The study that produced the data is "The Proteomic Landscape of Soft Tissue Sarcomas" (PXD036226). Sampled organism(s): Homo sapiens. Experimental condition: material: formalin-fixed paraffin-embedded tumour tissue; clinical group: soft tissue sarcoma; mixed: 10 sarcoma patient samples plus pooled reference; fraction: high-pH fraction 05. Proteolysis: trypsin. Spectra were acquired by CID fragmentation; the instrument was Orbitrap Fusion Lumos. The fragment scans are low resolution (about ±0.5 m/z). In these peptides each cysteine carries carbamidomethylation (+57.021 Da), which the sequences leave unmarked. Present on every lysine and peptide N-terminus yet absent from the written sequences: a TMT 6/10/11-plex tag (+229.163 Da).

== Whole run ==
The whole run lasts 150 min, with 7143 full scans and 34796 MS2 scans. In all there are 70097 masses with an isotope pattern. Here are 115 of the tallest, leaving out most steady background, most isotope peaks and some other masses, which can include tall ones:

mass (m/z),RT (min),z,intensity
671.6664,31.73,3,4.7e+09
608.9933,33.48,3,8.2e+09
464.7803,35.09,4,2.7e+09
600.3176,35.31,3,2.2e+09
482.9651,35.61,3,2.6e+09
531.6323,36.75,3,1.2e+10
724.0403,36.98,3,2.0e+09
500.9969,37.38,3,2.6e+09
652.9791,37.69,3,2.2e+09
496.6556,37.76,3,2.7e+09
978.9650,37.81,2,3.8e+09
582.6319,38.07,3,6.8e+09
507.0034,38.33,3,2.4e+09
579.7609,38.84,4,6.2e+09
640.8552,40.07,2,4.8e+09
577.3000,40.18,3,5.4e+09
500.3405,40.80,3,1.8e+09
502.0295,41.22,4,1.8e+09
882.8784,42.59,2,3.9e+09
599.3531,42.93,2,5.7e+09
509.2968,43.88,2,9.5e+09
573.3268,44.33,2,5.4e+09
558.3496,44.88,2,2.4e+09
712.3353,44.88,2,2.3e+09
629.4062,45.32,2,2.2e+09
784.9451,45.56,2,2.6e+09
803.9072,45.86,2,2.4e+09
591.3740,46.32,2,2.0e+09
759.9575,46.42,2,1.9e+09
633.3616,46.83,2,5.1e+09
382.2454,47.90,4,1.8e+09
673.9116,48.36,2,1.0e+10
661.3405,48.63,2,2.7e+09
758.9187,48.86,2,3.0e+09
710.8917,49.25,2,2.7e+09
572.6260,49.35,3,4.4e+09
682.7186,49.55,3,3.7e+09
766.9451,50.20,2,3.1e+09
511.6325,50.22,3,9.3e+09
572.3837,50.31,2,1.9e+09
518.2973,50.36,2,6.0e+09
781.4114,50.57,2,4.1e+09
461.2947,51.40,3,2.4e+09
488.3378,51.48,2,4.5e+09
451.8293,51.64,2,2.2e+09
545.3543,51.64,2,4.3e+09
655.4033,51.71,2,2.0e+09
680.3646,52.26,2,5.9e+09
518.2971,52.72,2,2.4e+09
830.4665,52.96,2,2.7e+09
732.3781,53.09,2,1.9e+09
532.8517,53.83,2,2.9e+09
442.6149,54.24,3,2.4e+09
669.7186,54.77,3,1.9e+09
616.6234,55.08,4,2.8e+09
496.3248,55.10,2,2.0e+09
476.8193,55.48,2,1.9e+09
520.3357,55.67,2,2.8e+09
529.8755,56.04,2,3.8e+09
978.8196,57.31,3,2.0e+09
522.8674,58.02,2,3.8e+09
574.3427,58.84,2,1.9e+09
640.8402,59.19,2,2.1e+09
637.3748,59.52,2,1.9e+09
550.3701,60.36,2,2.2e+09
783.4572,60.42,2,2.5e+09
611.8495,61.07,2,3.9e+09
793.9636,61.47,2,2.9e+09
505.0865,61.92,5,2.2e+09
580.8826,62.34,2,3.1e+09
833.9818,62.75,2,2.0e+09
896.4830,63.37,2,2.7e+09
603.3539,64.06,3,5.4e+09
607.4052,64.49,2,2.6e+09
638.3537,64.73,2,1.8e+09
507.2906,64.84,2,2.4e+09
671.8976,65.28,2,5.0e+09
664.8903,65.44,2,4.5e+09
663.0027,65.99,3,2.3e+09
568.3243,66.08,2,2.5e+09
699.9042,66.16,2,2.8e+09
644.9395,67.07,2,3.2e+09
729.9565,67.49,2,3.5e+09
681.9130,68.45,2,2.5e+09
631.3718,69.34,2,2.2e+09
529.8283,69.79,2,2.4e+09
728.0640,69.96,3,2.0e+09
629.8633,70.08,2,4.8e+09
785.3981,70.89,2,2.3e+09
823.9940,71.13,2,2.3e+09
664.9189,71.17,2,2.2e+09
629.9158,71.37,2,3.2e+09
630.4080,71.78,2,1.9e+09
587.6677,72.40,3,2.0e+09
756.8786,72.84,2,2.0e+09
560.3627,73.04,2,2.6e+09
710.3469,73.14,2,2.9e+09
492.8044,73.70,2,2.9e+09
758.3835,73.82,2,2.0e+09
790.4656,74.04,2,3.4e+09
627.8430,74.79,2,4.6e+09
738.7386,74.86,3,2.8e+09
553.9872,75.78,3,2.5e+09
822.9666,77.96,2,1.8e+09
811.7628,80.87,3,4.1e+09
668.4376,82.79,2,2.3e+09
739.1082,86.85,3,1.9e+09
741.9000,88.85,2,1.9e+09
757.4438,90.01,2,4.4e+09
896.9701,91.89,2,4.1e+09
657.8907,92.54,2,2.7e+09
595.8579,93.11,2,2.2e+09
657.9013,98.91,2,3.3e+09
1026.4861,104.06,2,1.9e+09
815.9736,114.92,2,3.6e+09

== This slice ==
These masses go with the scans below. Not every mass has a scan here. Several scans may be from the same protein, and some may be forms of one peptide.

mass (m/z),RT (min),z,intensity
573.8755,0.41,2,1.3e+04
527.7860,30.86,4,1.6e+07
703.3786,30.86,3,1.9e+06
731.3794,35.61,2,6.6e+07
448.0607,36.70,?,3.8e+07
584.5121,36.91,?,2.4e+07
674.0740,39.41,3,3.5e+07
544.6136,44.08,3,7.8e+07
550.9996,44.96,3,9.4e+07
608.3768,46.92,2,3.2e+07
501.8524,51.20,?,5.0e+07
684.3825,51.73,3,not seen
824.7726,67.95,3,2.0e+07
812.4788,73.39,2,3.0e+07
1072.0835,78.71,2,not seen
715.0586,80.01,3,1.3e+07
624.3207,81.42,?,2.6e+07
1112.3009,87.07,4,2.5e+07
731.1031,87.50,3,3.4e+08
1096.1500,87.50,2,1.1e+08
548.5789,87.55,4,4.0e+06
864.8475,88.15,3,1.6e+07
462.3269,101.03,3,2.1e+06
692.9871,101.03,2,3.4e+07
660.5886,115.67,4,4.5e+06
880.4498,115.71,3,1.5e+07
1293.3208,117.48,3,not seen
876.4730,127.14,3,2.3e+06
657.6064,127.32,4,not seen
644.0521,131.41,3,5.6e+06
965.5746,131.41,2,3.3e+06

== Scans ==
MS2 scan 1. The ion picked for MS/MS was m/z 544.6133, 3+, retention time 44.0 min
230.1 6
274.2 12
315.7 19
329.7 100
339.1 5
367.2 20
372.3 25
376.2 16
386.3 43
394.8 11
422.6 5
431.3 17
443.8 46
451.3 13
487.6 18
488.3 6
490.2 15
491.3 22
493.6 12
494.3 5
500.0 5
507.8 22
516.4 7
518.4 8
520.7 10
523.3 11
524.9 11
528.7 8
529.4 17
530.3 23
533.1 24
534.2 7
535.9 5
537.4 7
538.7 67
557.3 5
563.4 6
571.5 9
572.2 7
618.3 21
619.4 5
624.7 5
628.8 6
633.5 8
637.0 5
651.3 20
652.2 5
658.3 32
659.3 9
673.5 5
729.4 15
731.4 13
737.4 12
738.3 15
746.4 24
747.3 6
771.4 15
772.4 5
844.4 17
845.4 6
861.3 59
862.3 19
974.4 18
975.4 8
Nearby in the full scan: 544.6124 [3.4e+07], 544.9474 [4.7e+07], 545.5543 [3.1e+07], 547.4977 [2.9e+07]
Explained peaks:
490.2: y(3) +WER
618.3: y(4) +Q
746.4: y(5) +Q
861.3: y(6) +N(deam)
431.3: y(6)^2
974.4: y(7) +I
487.6: y(7)^2
633.5: y(9)^2 +YQ
367.2: b(1) +H
530.3: b(2) +Y
658.3: b(3) +Q
329.7: b(3)^2
771.4: b(4) +I
386.3: b(4)^2
443.8: b(5)^2 +N(deam)
507.8: b(6)^2 +Q
729.4: b(9)^2 +QWE
538.7: p-H2O^3
619.4: y(4) isotope
659.3: b(3) isotope
747.3: y(5) isotope
772.4: b(4) isotope
862.3: y(6) isotope
975.4: y(7) isotope
Possible sequences:
* HYQIN(deam)QQWER: good, 90%
* HYQINQ(deam)QWER: speculative, 5%
From: Fibronectin (FN1, P02751)

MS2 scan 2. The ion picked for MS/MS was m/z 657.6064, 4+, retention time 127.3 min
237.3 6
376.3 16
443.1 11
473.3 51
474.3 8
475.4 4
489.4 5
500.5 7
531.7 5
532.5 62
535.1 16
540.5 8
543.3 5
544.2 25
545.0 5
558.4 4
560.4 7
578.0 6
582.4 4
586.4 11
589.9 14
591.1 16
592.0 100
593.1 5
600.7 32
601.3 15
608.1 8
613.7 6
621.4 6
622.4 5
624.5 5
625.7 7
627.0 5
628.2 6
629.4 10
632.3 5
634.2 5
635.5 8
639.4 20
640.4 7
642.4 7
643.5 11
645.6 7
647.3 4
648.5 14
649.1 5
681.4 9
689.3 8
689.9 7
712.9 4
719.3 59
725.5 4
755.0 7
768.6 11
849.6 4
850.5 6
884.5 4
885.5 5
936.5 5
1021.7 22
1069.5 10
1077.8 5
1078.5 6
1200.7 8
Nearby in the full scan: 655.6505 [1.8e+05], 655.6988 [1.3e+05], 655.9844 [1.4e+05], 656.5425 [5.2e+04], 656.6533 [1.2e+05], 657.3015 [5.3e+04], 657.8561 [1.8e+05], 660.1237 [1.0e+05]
Explained peaks:
376.3: y(1) +K
473.3: y(2) +P
237.3: y(2)^2
586.4: y(3) +I
643.5: y(4) +G
725.5: y(11)^2
589.9: b(8)^2
755.0: b(11)^2 +QAM
936.5: b(14)^2 +FDT
1021.7: b(16)^2 +LG
543.3: b(3)-NH3
642.4: b(4)-NH3
532.5: a(3)
474.3: y(2) isotope
Possible sequences:
* NSEVYQEVQAMFDTLGIPK: good, 90%
From: Protein FAM98B (FAM98B, Q52LJ0)

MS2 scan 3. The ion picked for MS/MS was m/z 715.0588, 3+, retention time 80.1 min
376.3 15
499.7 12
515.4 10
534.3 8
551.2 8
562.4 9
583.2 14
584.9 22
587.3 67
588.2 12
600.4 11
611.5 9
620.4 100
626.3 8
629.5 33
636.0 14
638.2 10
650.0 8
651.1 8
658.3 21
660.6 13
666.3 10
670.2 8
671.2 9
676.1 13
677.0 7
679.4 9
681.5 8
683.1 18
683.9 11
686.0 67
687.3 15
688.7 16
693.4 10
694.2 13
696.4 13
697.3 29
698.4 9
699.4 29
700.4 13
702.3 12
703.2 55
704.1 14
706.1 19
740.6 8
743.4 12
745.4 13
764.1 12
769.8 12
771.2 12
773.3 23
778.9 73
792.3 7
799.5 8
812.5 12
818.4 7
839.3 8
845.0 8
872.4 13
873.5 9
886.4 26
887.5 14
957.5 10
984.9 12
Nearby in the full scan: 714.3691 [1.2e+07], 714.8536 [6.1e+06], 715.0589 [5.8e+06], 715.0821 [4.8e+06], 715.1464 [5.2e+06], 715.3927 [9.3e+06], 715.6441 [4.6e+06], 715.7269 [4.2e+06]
Explained peaks:
587.3: y(5)
658.3: y(6) +A
773.3: y(7) +D
886.4: y(8) +I
957.5: y(9) +A
666.3: y(13)^2
699.4: b(5)
812.5: b(6) +I
629.5: b(11)^2
686.0: b(12)^2 +I
743.4: b(13)^2 +D
778.9: b(14)^2 +A
984.9: b(18)^2
620.4: b(11)-H2O^2
818.4: b(15)-H2O^2
588.2: y(5) isotope
700.4: b(5) isotope
887.5: y(8) isotope
Possible sequences:
* SSPVVIDASTAIDAPSN(deam)LR: fair, 70%
From: Fibronectin (FN1, P02751), if the peptide is right

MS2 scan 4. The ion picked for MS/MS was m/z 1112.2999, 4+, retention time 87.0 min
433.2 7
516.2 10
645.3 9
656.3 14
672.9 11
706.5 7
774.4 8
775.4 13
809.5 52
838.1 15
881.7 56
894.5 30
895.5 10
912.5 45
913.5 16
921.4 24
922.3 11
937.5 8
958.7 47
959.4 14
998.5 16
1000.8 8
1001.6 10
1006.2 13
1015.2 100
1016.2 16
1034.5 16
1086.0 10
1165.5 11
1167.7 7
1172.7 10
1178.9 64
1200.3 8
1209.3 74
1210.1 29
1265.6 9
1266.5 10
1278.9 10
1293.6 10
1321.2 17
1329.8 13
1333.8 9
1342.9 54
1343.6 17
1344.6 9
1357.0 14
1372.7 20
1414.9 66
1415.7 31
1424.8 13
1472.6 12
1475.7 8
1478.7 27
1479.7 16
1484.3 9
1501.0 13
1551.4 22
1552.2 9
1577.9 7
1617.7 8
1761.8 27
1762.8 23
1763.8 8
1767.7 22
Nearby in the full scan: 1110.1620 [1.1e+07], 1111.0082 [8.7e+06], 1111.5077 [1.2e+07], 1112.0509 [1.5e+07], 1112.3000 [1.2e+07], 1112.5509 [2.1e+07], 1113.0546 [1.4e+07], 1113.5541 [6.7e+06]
Explained peaks:
516.2: y(4)
645.3: y(5) +E
774.4: y(6) +E
921.4: y(7) +F
1034.5: y(8) +I
1165.5: y(9) +M
1293.6: y(10) +Q
1478.7: y(12) +GQ
1577.9: y(13) +V
1761.8: y(15) +PS
881.7: y(15)^2
1209.3: y(22)^2
1265.6: y(23)^2 +L
1329.8: y(24)^2 +Q
1414.9: y(26)^2 +GI
1472.6: y(27)^2 +N(deam)
1501.0: y(28)^2 +G
1000.8: y(28)^3
1551.4: y(29)^2 +T
1767.7: y(33)^2
1178.9: y(33)^3
775.4: b(5)
912.5: b(6) +H
672.9: b(10)^2
1617.7: b(13) +TGN(deam)
809.5: b(13)^2
894.5: b(15)^2 +GI
958.7: b(16)^2 +Q
1015.2: b(17)^2 +L
1278.9: b(23)^2
1342.9: b(24)^2 +Q
1484.3: b(27)^2 +PSV
1200.3: y(22)-H2O^2
656.3: b(4)-H2O
1333.8: b(24)-H2O^2
913.5: b(6) isotope
922.3: y(7) isotope
1479.7: y(12) isotope
Possible sequences:
* TPFVTHPGYDTGN(deam)GIQLPGTSGQQPSVGQQMIFEEHGFR at M+1: fair, 80%
From: Fibronectin (FN1, P02751), if the peptide is right

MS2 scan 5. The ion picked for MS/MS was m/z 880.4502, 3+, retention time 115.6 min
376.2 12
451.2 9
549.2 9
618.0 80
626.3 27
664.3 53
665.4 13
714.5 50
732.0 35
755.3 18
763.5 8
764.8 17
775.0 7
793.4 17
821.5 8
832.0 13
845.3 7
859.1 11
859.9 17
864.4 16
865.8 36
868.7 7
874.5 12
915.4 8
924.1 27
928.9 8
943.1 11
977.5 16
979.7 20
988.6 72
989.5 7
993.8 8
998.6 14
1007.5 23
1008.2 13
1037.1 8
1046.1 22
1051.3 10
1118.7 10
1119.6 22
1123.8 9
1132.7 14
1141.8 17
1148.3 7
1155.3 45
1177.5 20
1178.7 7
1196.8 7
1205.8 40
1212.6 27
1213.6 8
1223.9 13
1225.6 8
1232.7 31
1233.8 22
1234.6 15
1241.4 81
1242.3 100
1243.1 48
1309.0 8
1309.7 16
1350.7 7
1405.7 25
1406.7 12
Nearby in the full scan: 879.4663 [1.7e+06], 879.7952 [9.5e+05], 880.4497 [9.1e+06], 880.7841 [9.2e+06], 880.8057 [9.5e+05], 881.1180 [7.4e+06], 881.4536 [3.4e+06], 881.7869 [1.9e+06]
Explained peaks: none
Possible sequences: no confident match

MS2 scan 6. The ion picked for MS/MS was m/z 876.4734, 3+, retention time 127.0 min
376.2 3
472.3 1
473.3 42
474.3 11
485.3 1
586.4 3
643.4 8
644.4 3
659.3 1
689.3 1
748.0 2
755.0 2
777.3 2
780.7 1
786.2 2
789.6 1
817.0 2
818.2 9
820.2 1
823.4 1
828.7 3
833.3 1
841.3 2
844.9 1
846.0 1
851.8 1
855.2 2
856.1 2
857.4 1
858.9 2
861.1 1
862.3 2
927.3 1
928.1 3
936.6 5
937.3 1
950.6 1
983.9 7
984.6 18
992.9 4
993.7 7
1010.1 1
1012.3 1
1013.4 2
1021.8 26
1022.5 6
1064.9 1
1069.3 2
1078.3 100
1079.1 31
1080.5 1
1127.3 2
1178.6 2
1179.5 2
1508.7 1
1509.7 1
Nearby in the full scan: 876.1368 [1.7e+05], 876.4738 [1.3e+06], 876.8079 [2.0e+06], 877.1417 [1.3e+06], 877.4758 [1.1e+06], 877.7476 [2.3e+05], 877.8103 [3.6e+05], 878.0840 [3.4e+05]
Same neutral mass as scan 2, in a different charge state and at about the same time. Recurring here: that scan's b(14)^2, b(16)^2, y(1), y(2), y(3) and y(4).
Explained peaks:
376.2: y(1) +K
473.3: y(2) +P
586.4: y(3) +I
643.4: y(4) +G
1508.7: b(11)
828.7: b(12)^2 +F
936.6: b(14)^2 +DT
992.9: b(15)^2 +L
1021.8: b(16)^2 +G
1078.3: b(17)^2 +I
983.9: b(15)-H2O^2
474.3: y(2) isotope
644.4: y(4) isotope
1509.7: b(11) isotope
Possible sequences:
* NSEVYQEVQAMFDTLGIPK: firm, 99%
From: Protein FAM98B (FAM98B, Q52LJ0)

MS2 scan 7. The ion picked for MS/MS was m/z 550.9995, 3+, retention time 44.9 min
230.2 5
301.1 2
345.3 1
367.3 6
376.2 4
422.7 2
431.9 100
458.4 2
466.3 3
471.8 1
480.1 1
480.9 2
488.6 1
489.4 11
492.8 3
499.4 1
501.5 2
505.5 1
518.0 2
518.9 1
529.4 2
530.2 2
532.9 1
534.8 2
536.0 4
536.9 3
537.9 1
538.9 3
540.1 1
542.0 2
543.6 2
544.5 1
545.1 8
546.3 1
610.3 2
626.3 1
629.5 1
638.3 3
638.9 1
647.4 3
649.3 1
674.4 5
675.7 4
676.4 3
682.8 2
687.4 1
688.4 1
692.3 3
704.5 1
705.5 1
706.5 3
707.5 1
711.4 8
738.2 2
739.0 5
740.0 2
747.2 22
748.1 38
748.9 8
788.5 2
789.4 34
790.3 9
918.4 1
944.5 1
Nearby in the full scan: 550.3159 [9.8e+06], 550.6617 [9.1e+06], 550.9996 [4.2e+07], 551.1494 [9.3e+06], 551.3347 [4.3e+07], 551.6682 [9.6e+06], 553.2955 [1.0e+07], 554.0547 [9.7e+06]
Explained peaks:
376.2: y(1) +K
367.3: y(2)^2 +K
431.9: y(3)^2 +E
489.4: y(4)^2 +N(deam)
610.3: y(6)^2 +LE
674.4: b(4)
789.4: b(5) +N(deam)
638.3: b(7)^2 +EK
790.3: b(5) isotope
Possible sequences:
* AMLEN(deam)EKK: firm, 98%
From: Moesin (MSN, P26038)

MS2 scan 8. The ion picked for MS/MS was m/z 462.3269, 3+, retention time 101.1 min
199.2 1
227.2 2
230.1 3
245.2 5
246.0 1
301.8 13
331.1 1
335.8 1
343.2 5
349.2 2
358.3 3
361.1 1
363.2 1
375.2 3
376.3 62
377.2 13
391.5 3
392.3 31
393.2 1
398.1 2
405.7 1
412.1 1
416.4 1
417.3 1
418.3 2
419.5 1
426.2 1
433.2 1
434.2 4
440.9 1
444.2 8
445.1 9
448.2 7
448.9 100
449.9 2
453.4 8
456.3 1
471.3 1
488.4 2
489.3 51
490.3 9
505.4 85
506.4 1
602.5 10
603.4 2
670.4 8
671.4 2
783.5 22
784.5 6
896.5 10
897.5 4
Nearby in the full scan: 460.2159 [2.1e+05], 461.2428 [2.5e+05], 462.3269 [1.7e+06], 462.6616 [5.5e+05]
Explained peaks:
376.3: y(1) +K
489.3: y(2) +I
245.2: y(2)^2
602.5: y(3) +L
301.8: y(3)^2
343.2: b(1) +I
670.4: b(4) +VEV
783.5: b(5) +L
392.3: b(5)^2
896.5: b(6) +L
448.9: b(6)^2
505.4: b(7)^2 +I
377.2: y(1) isotope
490.3: y(2) isotope
603.4: y(3) isotope
671.4: b(4) isotope
784.5: b(5) isotope
897.5: b(6) isotope
Possible sequences:
* IVEVLLIK: good, 85%
* LVVELLIK: speculative, 15%
From: RNA binding motif protein, X-linked-like-1 (RBMXL1, Q96E39)

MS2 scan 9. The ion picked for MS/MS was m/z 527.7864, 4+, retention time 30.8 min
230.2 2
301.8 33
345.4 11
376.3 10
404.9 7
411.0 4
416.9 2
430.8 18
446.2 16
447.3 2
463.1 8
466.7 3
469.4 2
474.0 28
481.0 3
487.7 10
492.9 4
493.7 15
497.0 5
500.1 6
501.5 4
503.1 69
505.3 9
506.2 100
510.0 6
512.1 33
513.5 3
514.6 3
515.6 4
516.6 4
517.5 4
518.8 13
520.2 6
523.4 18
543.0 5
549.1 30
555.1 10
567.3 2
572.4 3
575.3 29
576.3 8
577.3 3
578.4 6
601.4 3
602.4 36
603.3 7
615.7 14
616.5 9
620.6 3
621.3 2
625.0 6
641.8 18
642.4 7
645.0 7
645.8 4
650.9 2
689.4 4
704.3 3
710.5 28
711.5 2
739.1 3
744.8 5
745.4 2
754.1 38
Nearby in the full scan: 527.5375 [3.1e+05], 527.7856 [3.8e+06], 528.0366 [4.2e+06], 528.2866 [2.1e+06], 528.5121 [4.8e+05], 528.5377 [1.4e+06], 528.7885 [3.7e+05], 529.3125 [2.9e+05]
Explained peaks:
376.3: y(1) +K
505.3: y(2) +E
602.4: y(3) +P
301.8: y(3)^2
689.4: y(4) +S
345.4: y(4)^2
625.0: y(9)^2
512.1: y(11)^3 +ER
555.1: y(12)^3 +E
446.2: b(2) +TD
575.3: b(3) +E
704.3: b(4) +E
430.8: b(5)^2 +R
641.8: b(9)^2
710.5: b(10)^2 +H
474.0: b(10)^3
754.1: b(11)^2 +S
503.1: b(11)^3
518.8: b(7)-H2O^2 or y(7)-H2O^2
523.4: p-H2O^4
447.3: b(2) isotope
603.3: y(3) isotope
Possible sequences:
* TDEERPPVEHSPEK: firm, 99%
From: Transcription elongation factor A protein-like 1 (TCEAL1, Q15170)

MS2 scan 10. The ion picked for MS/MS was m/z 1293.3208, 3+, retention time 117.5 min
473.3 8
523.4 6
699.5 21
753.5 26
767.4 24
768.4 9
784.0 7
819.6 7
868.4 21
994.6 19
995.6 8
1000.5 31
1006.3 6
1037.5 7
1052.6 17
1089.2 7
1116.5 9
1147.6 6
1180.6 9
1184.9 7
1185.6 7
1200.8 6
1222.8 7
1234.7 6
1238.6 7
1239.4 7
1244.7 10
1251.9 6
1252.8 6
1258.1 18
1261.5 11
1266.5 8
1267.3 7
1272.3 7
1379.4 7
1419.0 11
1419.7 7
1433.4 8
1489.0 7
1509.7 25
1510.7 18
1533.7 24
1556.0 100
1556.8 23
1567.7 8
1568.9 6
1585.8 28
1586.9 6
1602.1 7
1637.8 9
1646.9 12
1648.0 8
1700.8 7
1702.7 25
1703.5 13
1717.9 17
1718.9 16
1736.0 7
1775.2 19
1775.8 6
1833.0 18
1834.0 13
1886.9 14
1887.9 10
Explained peaks:
767.4: y(7)
994.6: y(9) +NI
1180.6: y(11) +SV
1637.8: y(16)
819.6: y(16)^2
1184.9: y(22)^2
1509.7: b(11)
1736.0: b(13) +PQ(deam)
868.4: b(13)^2
1556.0: b(26)^2
1433.4: b(24)-H2O^2
1775.2: y(32)^2 or b(30)^2
768.4: y(7) isotope
995.6: y(9) isotope
1510.7: b(11) isotope
Possible sequences:
* VEYELSEEGDEPQ(deam)YLDLPSTATSVNIPDLLPGR at M+1: tentative, 60%
From: Fibronectin (FN1, P02751), if the peptide is right

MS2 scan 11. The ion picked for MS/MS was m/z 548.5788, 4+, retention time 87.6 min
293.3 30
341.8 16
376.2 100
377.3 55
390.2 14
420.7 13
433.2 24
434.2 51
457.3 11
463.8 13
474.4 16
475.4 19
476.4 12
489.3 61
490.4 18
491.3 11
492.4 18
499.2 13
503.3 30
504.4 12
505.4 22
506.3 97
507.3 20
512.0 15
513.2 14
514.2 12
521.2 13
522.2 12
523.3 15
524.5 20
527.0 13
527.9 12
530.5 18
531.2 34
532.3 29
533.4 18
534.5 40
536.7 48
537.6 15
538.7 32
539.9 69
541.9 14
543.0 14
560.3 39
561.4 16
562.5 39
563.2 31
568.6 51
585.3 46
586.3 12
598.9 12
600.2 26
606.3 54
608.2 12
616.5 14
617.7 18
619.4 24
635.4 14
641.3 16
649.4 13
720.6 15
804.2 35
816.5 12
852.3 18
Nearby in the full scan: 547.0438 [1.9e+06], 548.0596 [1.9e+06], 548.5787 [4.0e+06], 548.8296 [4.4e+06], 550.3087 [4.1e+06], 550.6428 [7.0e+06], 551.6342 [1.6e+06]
Explained peaks:
376.2: y(1) +K
489.3: y(2) +I
560.3: y(3) +A
530.5: y(8)^2
804.2: y(13)^2
457.3: b(2) +NL
585.3: b(3) +Q
816.5: b(13)^2
852.3: b(14)^2 +A
490.4: y(2) isotope
561.4: y(3) isotope
586.3: b(3) isotope
Possible sequences:
* NLQPASEYTVSLVAIK: good, 90%
From: Fibronectin (FN1, P02751)

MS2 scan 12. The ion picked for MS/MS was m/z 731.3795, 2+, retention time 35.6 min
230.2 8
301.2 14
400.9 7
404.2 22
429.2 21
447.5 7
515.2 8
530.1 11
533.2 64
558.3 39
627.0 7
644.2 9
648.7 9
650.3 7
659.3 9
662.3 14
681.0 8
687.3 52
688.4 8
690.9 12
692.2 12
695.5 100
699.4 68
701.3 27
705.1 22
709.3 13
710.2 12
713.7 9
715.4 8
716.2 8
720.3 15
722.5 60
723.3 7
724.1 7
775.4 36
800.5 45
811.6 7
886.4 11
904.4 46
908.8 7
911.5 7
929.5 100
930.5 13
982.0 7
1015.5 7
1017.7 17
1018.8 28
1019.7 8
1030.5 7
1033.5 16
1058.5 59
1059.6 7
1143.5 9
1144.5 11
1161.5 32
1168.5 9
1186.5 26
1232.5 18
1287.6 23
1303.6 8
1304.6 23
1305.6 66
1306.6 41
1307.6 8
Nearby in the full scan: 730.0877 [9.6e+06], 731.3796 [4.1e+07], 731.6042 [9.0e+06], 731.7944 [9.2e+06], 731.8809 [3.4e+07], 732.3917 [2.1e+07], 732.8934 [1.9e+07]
Explained peaks:
404.2: y(3) +QTR
533.2: y(4) +E
662.3: y(5) +E
775.4: y(6) +L
904.4: y(7) +E
1033.5: y(8) +Q(deam)
1161.5: y(9) +Q
301.2: b(1) +A
429.2: b(2) +Q
558.3: b(3) +Q(deam)
687.3: b(4) +E
800.5: b(5) +L
929.5: b(6) +E
1058.5: b(7) +E
1186.5: b(8) +Q
1287.6: b(9) +T
515.2: y(4)-H2O
886.4: y(7)-H2O
1015.5: y(8)-H2O
1143.5: y(9)-H2O
1144.5: y(9)-NH3
911.5: b(6)-H2O
1168.5: b(8)-H2O
659.3: a(4)
1030.5: a(7)
722.5: p-H2O^2
688.4: b(4) isotope
930.5: b(6) isotope
1059.6: b(7) isotope
Possible sequences:
* AQQ(deam)ELEEQTR: firm, 99%
From: Moesin (MSN, P26038)

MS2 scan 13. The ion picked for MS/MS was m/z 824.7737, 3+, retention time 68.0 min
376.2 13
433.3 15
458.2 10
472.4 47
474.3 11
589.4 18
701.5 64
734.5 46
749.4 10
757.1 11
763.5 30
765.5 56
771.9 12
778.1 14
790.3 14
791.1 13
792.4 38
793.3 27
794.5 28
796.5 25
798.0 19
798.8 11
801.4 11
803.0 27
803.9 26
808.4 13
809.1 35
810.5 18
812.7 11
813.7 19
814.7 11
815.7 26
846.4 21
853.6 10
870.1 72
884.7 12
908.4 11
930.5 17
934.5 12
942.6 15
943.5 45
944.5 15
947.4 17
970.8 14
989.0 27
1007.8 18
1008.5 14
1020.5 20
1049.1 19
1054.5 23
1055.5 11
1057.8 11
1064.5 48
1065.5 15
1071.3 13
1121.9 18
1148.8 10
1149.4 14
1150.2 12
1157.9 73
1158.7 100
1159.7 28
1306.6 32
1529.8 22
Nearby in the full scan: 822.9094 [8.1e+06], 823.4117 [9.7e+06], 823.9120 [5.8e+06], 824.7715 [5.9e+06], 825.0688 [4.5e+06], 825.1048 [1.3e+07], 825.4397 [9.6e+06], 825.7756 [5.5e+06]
Explained peaks:
376.2: y(1) +K
433.3: y(2) +G
589.4: y(4) +GV
749.4: y(5) +C
846.4: y(6) +P
943.5: y(7) +P
472.4: y(7)^2
763.5: y(12)^2
870.1: y(14)^2 +GR
934.5: y(15)^2 +E
1008.5: y(16)^2 +F
1064.5: y(17)^2 +L
458.2: b(2) +DL
734.5: b(4) +FE
947.4: b(6) +GR
474.3: b(6)^2
701.5: b(10)^2
1529.8: b(11) +Q
765.5: b(11)^2
942.6: b(14)^2 +PPC
1020.5: b(16)^2 +GV
1049.1: b(17)^2 +G
1054.5: y(8)-NH3
930.5: b(6)-NH3
853.6: b(13)-H2O^2
944.5: y(7) isotope
1055.5: y(8)-NH3 isotope
Possible sequences:
* DLFEGRPPMEQPPCGVGK: firm, 99%
From: Transcription elongation factor A protein-like 1 (TCEAL1, Q15170)

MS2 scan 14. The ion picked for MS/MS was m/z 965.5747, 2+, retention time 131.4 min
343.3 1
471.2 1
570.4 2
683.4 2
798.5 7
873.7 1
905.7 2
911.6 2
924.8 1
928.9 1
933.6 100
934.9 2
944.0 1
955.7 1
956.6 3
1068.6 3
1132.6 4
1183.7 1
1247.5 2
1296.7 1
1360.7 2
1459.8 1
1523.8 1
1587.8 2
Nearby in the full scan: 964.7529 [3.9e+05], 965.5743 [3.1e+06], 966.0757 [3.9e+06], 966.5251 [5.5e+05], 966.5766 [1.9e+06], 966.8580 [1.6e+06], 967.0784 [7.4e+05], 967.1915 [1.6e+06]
Explained peaks:
1132.6: y(10)
1360.7: y(12) +ID
683.4: b(4)
798.5: b(5) +D
911.6: b(6) +I
956.6: p-H2O^2
Possible sequences:
* IQVIDISM(ox)ILAEAIR: good, 90%
From: Ribose-phosphate pyrophosphokinase 2 (PRPS2, P11908) (or a close relative)

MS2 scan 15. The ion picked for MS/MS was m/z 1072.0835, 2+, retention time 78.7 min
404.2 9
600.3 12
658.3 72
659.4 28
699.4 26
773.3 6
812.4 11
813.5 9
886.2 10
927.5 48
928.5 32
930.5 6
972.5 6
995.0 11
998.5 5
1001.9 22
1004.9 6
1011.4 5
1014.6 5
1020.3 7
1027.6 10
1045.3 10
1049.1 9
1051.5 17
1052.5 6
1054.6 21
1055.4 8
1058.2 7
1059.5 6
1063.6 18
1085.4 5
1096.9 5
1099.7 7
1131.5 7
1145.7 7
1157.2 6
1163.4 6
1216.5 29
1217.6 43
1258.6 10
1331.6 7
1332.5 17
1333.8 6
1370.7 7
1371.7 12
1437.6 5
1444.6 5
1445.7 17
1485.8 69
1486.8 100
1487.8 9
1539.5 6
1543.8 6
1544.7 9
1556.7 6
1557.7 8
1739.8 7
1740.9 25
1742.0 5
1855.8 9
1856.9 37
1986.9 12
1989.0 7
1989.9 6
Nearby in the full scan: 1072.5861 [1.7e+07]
Explained peaks:
658.3: y(6)
773.3: y(7) +D
886.2: y(8) +I
1216.5: y(12)
1331.6: y(13) +D
1444.6: y(14) +I
1543.8: y(15) +V
1739.8: y(17) +PV
404.2: b(2) +SS
600.3: b(4) +PV
699.4: b(5) +V
812.4: b(6) +I
927.5: b(7) +D
998.5: b(8) +A
1085.4: b(9) +S
1370.7: b(12) +TAI
1485.8: b(13) +D
1556.7: b(14) +A
1740.9: b(16) +PS
1855.8: b(17) +N(deam)
659.4: y(6) isotope
928.5: b(7) isotope
1742.0: b(16) isotope
Possible sequences:
* SSPVVIDASTAIDAPSN(deam)LR: good, 95%
From: Fibronectin (FN1, P02751)

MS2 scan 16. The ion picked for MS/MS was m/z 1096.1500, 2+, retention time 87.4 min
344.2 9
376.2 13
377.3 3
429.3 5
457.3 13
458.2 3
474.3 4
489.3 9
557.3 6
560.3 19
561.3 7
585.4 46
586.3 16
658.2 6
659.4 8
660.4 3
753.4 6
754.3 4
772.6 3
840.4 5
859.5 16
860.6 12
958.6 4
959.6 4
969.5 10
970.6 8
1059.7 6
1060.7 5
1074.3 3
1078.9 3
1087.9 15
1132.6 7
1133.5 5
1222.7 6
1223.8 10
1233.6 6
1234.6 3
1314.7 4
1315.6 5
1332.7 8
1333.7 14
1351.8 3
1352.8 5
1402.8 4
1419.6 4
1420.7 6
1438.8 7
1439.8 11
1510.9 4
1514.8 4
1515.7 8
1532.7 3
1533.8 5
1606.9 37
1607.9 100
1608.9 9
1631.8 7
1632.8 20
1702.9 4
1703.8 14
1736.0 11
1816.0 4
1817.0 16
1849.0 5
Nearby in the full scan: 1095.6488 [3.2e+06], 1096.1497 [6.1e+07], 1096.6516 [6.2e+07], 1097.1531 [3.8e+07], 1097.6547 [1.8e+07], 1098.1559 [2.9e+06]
Same neutral mass as scan 11, at another charge and at about the same time. The peaks in common include scan 11's b(2), b(3), y(1), y(2) and y(3).
Explained peaks:
376.2: y(1) +K
489.3: y(2) +I
560.3: y(3) +A
659.4: y(4) +V
772.6: y(5) +L
859.5: y(6) +S
958.6: y(7) +V
1059.7: y(8) +T
1222.7: y(9) +Y
1351.8: y(10) +E
1438.8: y(11) +S
1606.9: y(13) +PA
344.2: b(1) +N
457.3: b(2) +L
585.4: b(3) +Q
753.4: b(5) +PA
840.4: b(6) +S
969.5: b(7) +E
1132.6: b(8) +Y
1233.6: b(9) +T
1332.7: b(10) +V
1419.6: b(11) +S
1532.7: b(12) +L
1631.8: b(13) +V
1702.9: b(14) +A
1816.0: b(15) +I
1314.7: b(10)-H2O
1315.6: b(10)-NH3
1402.8: b(11)-NH3
1514.8: b(12)-H2O
1515.7: b(12)-NH3
429.3: a(2)
557.3: a(3)
1087.9: p-NH3^2
377.3: y(1) isotope
458.2: b(2) isotope
561.3: y(3) isotope
586.3: b(3) isotope
660.4: y(4) isotope
1060.7: y(8) isotope
1133.5: b(8) isotope
1234.6: b(9) isotope
Possible sequences:
* NLQPASEYTVSLVAIK: firm, 99%
From: Fibronectin (FN1, P02751)

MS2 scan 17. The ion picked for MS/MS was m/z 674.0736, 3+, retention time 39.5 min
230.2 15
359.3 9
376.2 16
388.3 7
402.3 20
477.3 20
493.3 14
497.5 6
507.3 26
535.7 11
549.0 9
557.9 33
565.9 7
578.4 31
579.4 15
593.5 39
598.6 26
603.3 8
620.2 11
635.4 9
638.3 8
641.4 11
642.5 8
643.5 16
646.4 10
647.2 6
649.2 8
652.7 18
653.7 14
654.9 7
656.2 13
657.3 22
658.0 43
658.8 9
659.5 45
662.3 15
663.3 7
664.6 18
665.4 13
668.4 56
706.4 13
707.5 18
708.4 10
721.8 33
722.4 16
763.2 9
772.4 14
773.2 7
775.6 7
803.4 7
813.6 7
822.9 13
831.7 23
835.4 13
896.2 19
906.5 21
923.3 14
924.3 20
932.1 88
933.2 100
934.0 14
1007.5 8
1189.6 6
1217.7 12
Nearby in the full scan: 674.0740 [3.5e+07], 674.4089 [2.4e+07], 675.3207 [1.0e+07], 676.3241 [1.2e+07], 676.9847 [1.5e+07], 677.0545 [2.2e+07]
Explained peaks:
376.2: y(1) +K
477.3: y(2) +T
578.4: y(3) +T
706.4: y(4) +Q
835.4: y(5) +Q(deam)
906.5: y(6) +A
1007.5: y(7) +T
1217.7: y(9) +PL
831.7: y(11)^2 +SK
359.3: b(1) +E
803.4: b(3) +SK
402.3: b(3)^2
507.3: b(5)^2 +PL
557.9: b(6)^2 +T
593.5: b(7)^2 +A
658.0: b(8)^2 +Q(deam)
721.8: b(9)^2 +Q
772.4: b(10)^2 +T
775.6: a(3)
668.4: p-H2O^3
579.4: y(3) isotope
Possible sequences:
* ESKPLTAQ(deam)QTTK: fair, 65%
* ESKPLTAQQ(deam)TTK: speculative, 30%
From: Fibronectin (FN1, P02751)

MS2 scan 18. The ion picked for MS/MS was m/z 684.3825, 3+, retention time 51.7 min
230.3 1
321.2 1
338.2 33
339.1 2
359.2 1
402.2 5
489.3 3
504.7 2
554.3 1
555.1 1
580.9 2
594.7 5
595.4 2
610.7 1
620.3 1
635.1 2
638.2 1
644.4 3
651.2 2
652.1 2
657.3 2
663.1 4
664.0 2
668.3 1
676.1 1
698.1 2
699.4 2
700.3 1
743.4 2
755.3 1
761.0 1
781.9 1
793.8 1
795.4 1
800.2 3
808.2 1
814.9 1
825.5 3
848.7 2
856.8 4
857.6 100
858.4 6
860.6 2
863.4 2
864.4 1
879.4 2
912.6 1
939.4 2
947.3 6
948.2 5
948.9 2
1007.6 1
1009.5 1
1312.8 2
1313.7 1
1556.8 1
Explained peaks:
338.2: y(2) +YR
698.1: y(10)^2
825.5: y(13)^2 +SPA
402.2: b(2) +GD
489.3: b(3) +S
594.7: b(8)^2
743.4: b(11)^2 +PIS
800.2: b(12)^2 +I
857.6: b(13)^2 +N(deam)
Possible sequences:
* GDSPASSKPISIN(deam)YR: firm, 99%
From: Fibronectin (FN1, P02751)

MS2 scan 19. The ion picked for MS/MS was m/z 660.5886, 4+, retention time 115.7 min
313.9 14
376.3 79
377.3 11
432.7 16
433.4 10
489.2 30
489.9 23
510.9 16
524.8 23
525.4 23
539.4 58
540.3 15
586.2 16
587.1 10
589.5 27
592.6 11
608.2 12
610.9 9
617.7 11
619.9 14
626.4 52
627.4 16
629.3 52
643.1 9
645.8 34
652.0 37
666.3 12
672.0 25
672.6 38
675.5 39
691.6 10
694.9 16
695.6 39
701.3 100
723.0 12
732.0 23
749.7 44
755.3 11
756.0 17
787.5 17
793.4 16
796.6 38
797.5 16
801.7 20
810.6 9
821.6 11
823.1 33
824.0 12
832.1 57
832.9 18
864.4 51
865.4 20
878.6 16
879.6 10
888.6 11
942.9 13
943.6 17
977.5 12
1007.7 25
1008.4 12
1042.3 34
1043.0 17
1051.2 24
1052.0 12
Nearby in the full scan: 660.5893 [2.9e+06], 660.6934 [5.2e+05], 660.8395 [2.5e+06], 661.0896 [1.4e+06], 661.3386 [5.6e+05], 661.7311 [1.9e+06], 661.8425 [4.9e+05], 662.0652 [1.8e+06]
Explained peaks: none
Possible sequences: not identified

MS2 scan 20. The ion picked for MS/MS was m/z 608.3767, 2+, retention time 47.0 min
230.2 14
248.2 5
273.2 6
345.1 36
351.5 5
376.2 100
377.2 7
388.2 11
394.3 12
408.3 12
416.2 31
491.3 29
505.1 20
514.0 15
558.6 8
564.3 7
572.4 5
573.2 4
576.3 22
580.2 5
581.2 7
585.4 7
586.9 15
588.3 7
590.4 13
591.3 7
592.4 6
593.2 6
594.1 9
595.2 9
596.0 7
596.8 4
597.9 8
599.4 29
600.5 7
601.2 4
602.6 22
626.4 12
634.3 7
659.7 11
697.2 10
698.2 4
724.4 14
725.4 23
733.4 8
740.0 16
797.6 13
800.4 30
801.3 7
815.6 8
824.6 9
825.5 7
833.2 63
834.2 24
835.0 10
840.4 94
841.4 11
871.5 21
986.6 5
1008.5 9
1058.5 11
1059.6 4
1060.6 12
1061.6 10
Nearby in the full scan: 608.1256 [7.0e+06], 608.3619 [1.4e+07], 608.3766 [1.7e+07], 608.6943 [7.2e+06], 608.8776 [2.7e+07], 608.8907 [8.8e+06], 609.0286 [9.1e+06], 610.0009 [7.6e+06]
Explained peaks:
376.2: y(1) +K
491.3: y(2) +N(deam)
590.4: y(3) +V
800.4: y(5) +PI
871.5: y(6) +A
345.1: b(1) +D
416.2: b(2) +A
626.4: b(4) +PI
725.4: b(5) +V
840.4: b(6) +N(deam)
572.4: y(3)-H2O
388.2: a(2)
599.4: p-H2O^2
377.2: y(1) isotope
591.3: y(3) isotope
801.3: y(5) isotope
841.4: b(6) isotope
Possible sequences:
* DAPIVN(deam)K: good, 95%
From: Fibronectin (FN1, P02751)

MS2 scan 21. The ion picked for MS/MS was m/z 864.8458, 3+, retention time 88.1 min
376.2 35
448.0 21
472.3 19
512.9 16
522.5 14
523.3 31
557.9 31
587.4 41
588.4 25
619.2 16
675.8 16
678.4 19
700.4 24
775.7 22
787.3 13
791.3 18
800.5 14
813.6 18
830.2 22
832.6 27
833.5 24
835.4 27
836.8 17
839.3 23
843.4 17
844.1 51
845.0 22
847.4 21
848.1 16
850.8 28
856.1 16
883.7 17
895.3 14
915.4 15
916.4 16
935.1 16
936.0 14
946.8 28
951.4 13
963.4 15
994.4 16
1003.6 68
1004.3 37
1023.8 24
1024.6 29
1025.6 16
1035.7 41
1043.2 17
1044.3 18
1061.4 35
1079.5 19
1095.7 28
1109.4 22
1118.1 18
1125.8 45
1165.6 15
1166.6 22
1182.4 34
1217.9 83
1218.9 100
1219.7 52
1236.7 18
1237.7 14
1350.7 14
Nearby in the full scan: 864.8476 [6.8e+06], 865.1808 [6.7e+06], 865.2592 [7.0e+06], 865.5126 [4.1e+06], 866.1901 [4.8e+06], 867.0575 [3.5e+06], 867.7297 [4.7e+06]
Explained peaks:
376.2: y(1) +K
523.3: y(2) +F
1023.8: y(4) +E(me)K
1165.6: y(6) +AA
1236.7: y(7) +A
1003.6: y(14)^2
1061.4: y(15)^2 +D
1125.8: y(16)^2 +E
472.3: b(2) +IE
587.4: b(3) +D
700.4: b(4) +L
787.3: b(5) +S
915.4: b(6) +Q
1035.7: b(15)^2
1109.4: b(16)^2 +F
848.1: b(14)-H2O^2
1237.7: y(7) isotope
Possible sequences:
* IEDLSQEAQLAAAE(me)KFK: good, 90%
From: Putative nascent polypeptide-associated complex subunit alpha-like protein (NACA4P, Q9BZK3)

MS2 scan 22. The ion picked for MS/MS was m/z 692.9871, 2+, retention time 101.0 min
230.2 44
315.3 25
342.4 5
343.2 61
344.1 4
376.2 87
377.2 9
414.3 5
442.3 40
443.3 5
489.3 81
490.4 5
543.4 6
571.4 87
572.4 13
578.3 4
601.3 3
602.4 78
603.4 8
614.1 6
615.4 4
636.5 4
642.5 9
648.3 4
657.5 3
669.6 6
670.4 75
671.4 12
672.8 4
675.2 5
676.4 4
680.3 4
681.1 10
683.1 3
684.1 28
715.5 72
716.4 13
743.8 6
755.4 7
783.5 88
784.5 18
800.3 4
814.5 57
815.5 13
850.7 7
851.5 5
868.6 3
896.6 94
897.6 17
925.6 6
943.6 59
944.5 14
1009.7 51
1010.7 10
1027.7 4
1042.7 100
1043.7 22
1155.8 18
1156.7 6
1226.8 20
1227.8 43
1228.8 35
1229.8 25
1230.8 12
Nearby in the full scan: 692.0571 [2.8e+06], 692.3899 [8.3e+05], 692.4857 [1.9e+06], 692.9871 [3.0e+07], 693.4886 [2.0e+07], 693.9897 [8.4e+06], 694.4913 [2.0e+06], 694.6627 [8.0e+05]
The same neutral mass as scan 8, at another charge and at about the same time. The peaks in common include scan 8's b(1), b(4), b(5), b(6), y(1), y(2) and y(3).
Explained peaks:
376.2: y(1) +K
489.3: y(2) +I
602.4: y(3) +L
715.5: y(4) +L
814.5: y(5) +V
943.6: y(6) +E
1042.7: y(7) +V
343.2: b(1) +I
442.3: b(2) +V
571.4: b(3) +E
670.4: b(4) +V
783.5: b(5) +L
896.6: b(6) +L
1009.7: b(7) +I
925.6: y(6)-H2O
315.3: a(1)
414.3: a(2)
543.4: a(3)
642.5: a(4)
755.4: a(5)
868.6: a(6)
684.1: p-H2O^2
377.2: y(1) isotope
443.3: b(2) isotope
490.4: y(2) isotope
572.4: b(3) isotope
603.4: y(3) isotope
671.4: b(4) isotope
716.4: y(4) isotope
784.5: b(5) isotope
815.5: y(5) isotope
897.6: b(6) isotope
944.5: y(6) isotope
1010.7: b(7) isotope
1043.7: y(7) isotope
Possible sequences:
* IVEVLLIK: firm, 99%
From: RNA binding motif protein, X-linked-like-1 (RBMXL1, Q96E39)

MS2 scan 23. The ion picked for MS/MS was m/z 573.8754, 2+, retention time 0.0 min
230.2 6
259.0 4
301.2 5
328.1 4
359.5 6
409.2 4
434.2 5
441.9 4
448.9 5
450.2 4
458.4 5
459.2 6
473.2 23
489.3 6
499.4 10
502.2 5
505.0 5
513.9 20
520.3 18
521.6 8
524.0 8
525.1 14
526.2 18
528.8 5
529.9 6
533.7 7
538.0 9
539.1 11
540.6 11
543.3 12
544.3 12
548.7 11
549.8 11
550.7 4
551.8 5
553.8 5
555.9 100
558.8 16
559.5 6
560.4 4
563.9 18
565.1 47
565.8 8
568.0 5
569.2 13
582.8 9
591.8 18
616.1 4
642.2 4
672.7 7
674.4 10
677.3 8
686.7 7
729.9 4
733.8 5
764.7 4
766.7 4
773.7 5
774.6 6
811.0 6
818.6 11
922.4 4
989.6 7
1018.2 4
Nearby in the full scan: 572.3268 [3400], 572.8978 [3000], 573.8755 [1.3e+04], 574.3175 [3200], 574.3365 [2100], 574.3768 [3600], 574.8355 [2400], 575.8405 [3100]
Explained peaks: none
Possible sequences: no reliable match

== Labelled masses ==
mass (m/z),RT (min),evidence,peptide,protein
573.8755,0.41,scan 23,unknown,-
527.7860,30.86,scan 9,TDEERPPVEHSPEK,TCEAL1
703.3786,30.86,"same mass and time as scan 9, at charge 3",TDEERPPVEHSPEK,TCEAL1
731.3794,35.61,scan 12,AQQ(deam)ELEEQTR,MSN
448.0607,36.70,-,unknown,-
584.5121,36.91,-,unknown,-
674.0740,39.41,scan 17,ESKPLTAQ(deam)QTTK (site uncertain),FN1
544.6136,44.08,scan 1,HYQIN(deam)QQWER (site uncertain),FN1
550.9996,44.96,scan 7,AMLEN(deam)EKK,MSN
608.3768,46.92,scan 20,DAPIVN(deam)K,FN1
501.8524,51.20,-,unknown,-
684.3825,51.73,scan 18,GDSPASSKPISIN(deam)YR,FN1
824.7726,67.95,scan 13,DLFEGRPPMEQPPCGVGK,TCEAL1
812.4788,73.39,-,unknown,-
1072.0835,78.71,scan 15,SSPVVIDASTAIDAPSN(deam)LR,FN1
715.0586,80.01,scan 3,SSPVVIDASTAIDAPSN(deam)LR (uncertain),"FN1, if the peptide is right"
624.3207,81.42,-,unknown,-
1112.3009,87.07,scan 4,TPFVTHPGYDTGN(deam)GIQLPGTSGQQPSVGQQMIFEEHGFR at M+1 (uncertain),"FN1, if the peptide is right"
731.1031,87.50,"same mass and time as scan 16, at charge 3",NLQPASEYTVSLVAIK,FN1
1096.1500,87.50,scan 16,NLQPASEYTVSLVAIK,FN1
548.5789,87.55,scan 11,NLQPASEYTVSLVAIK,FN1
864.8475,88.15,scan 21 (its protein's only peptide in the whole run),IEDLSQEAQLAAAE(me)KFK,NACA4P (rests on one peptide)
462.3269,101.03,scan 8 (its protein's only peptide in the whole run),IVEVLLIK,RBMXL1 (rests on one peptide)
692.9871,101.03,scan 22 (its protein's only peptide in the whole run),IVEVLLIK,RBMXL1 (rests on one peptide)
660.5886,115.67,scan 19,unknown,-
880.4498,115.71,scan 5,unknown,-
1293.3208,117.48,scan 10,VEYELSEEGDEPQ(deam)YLDLPSTATSVNIPDLLPGR at M+1 (uncertain),"FN1, if the peptide is right"
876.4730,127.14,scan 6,NSEVYQEVQAMFDTLGIPK,FAM98B
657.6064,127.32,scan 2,NSEVYQEVQAMFDTLGIPK,FAM98B
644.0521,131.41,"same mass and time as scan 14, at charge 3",IQVIDISM(ox)ILAEAIR,PRPS2 (or a close relative)
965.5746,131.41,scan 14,IQVIDISM(ox)ILAEAIR,PRPS2 (or a close relative)

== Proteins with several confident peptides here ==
- Scans 1, 11, 15, 16, 17, 18 and 20: 6 peptides of Fibronectin (FN1, P02751). These scans cover residues 58-67, 985-996, 1055-1070, 1163-1169, 1616-1630 and 1983-2001 of its 2477 residues. Scans 3, 4 and 10 may belong here too.
- Scans 7 and 12: 2 peptides of Moesin (MSN, P26038). These scans cover residues 321-328 and 361-370 of its 577 residues.
- Scans 9 and 13: 2 peptides of Transcription elongation factor A protein-like 1 (TCEAL1, Q15170). These scans cover residues 18-31 and 77-94 of its 159 residues.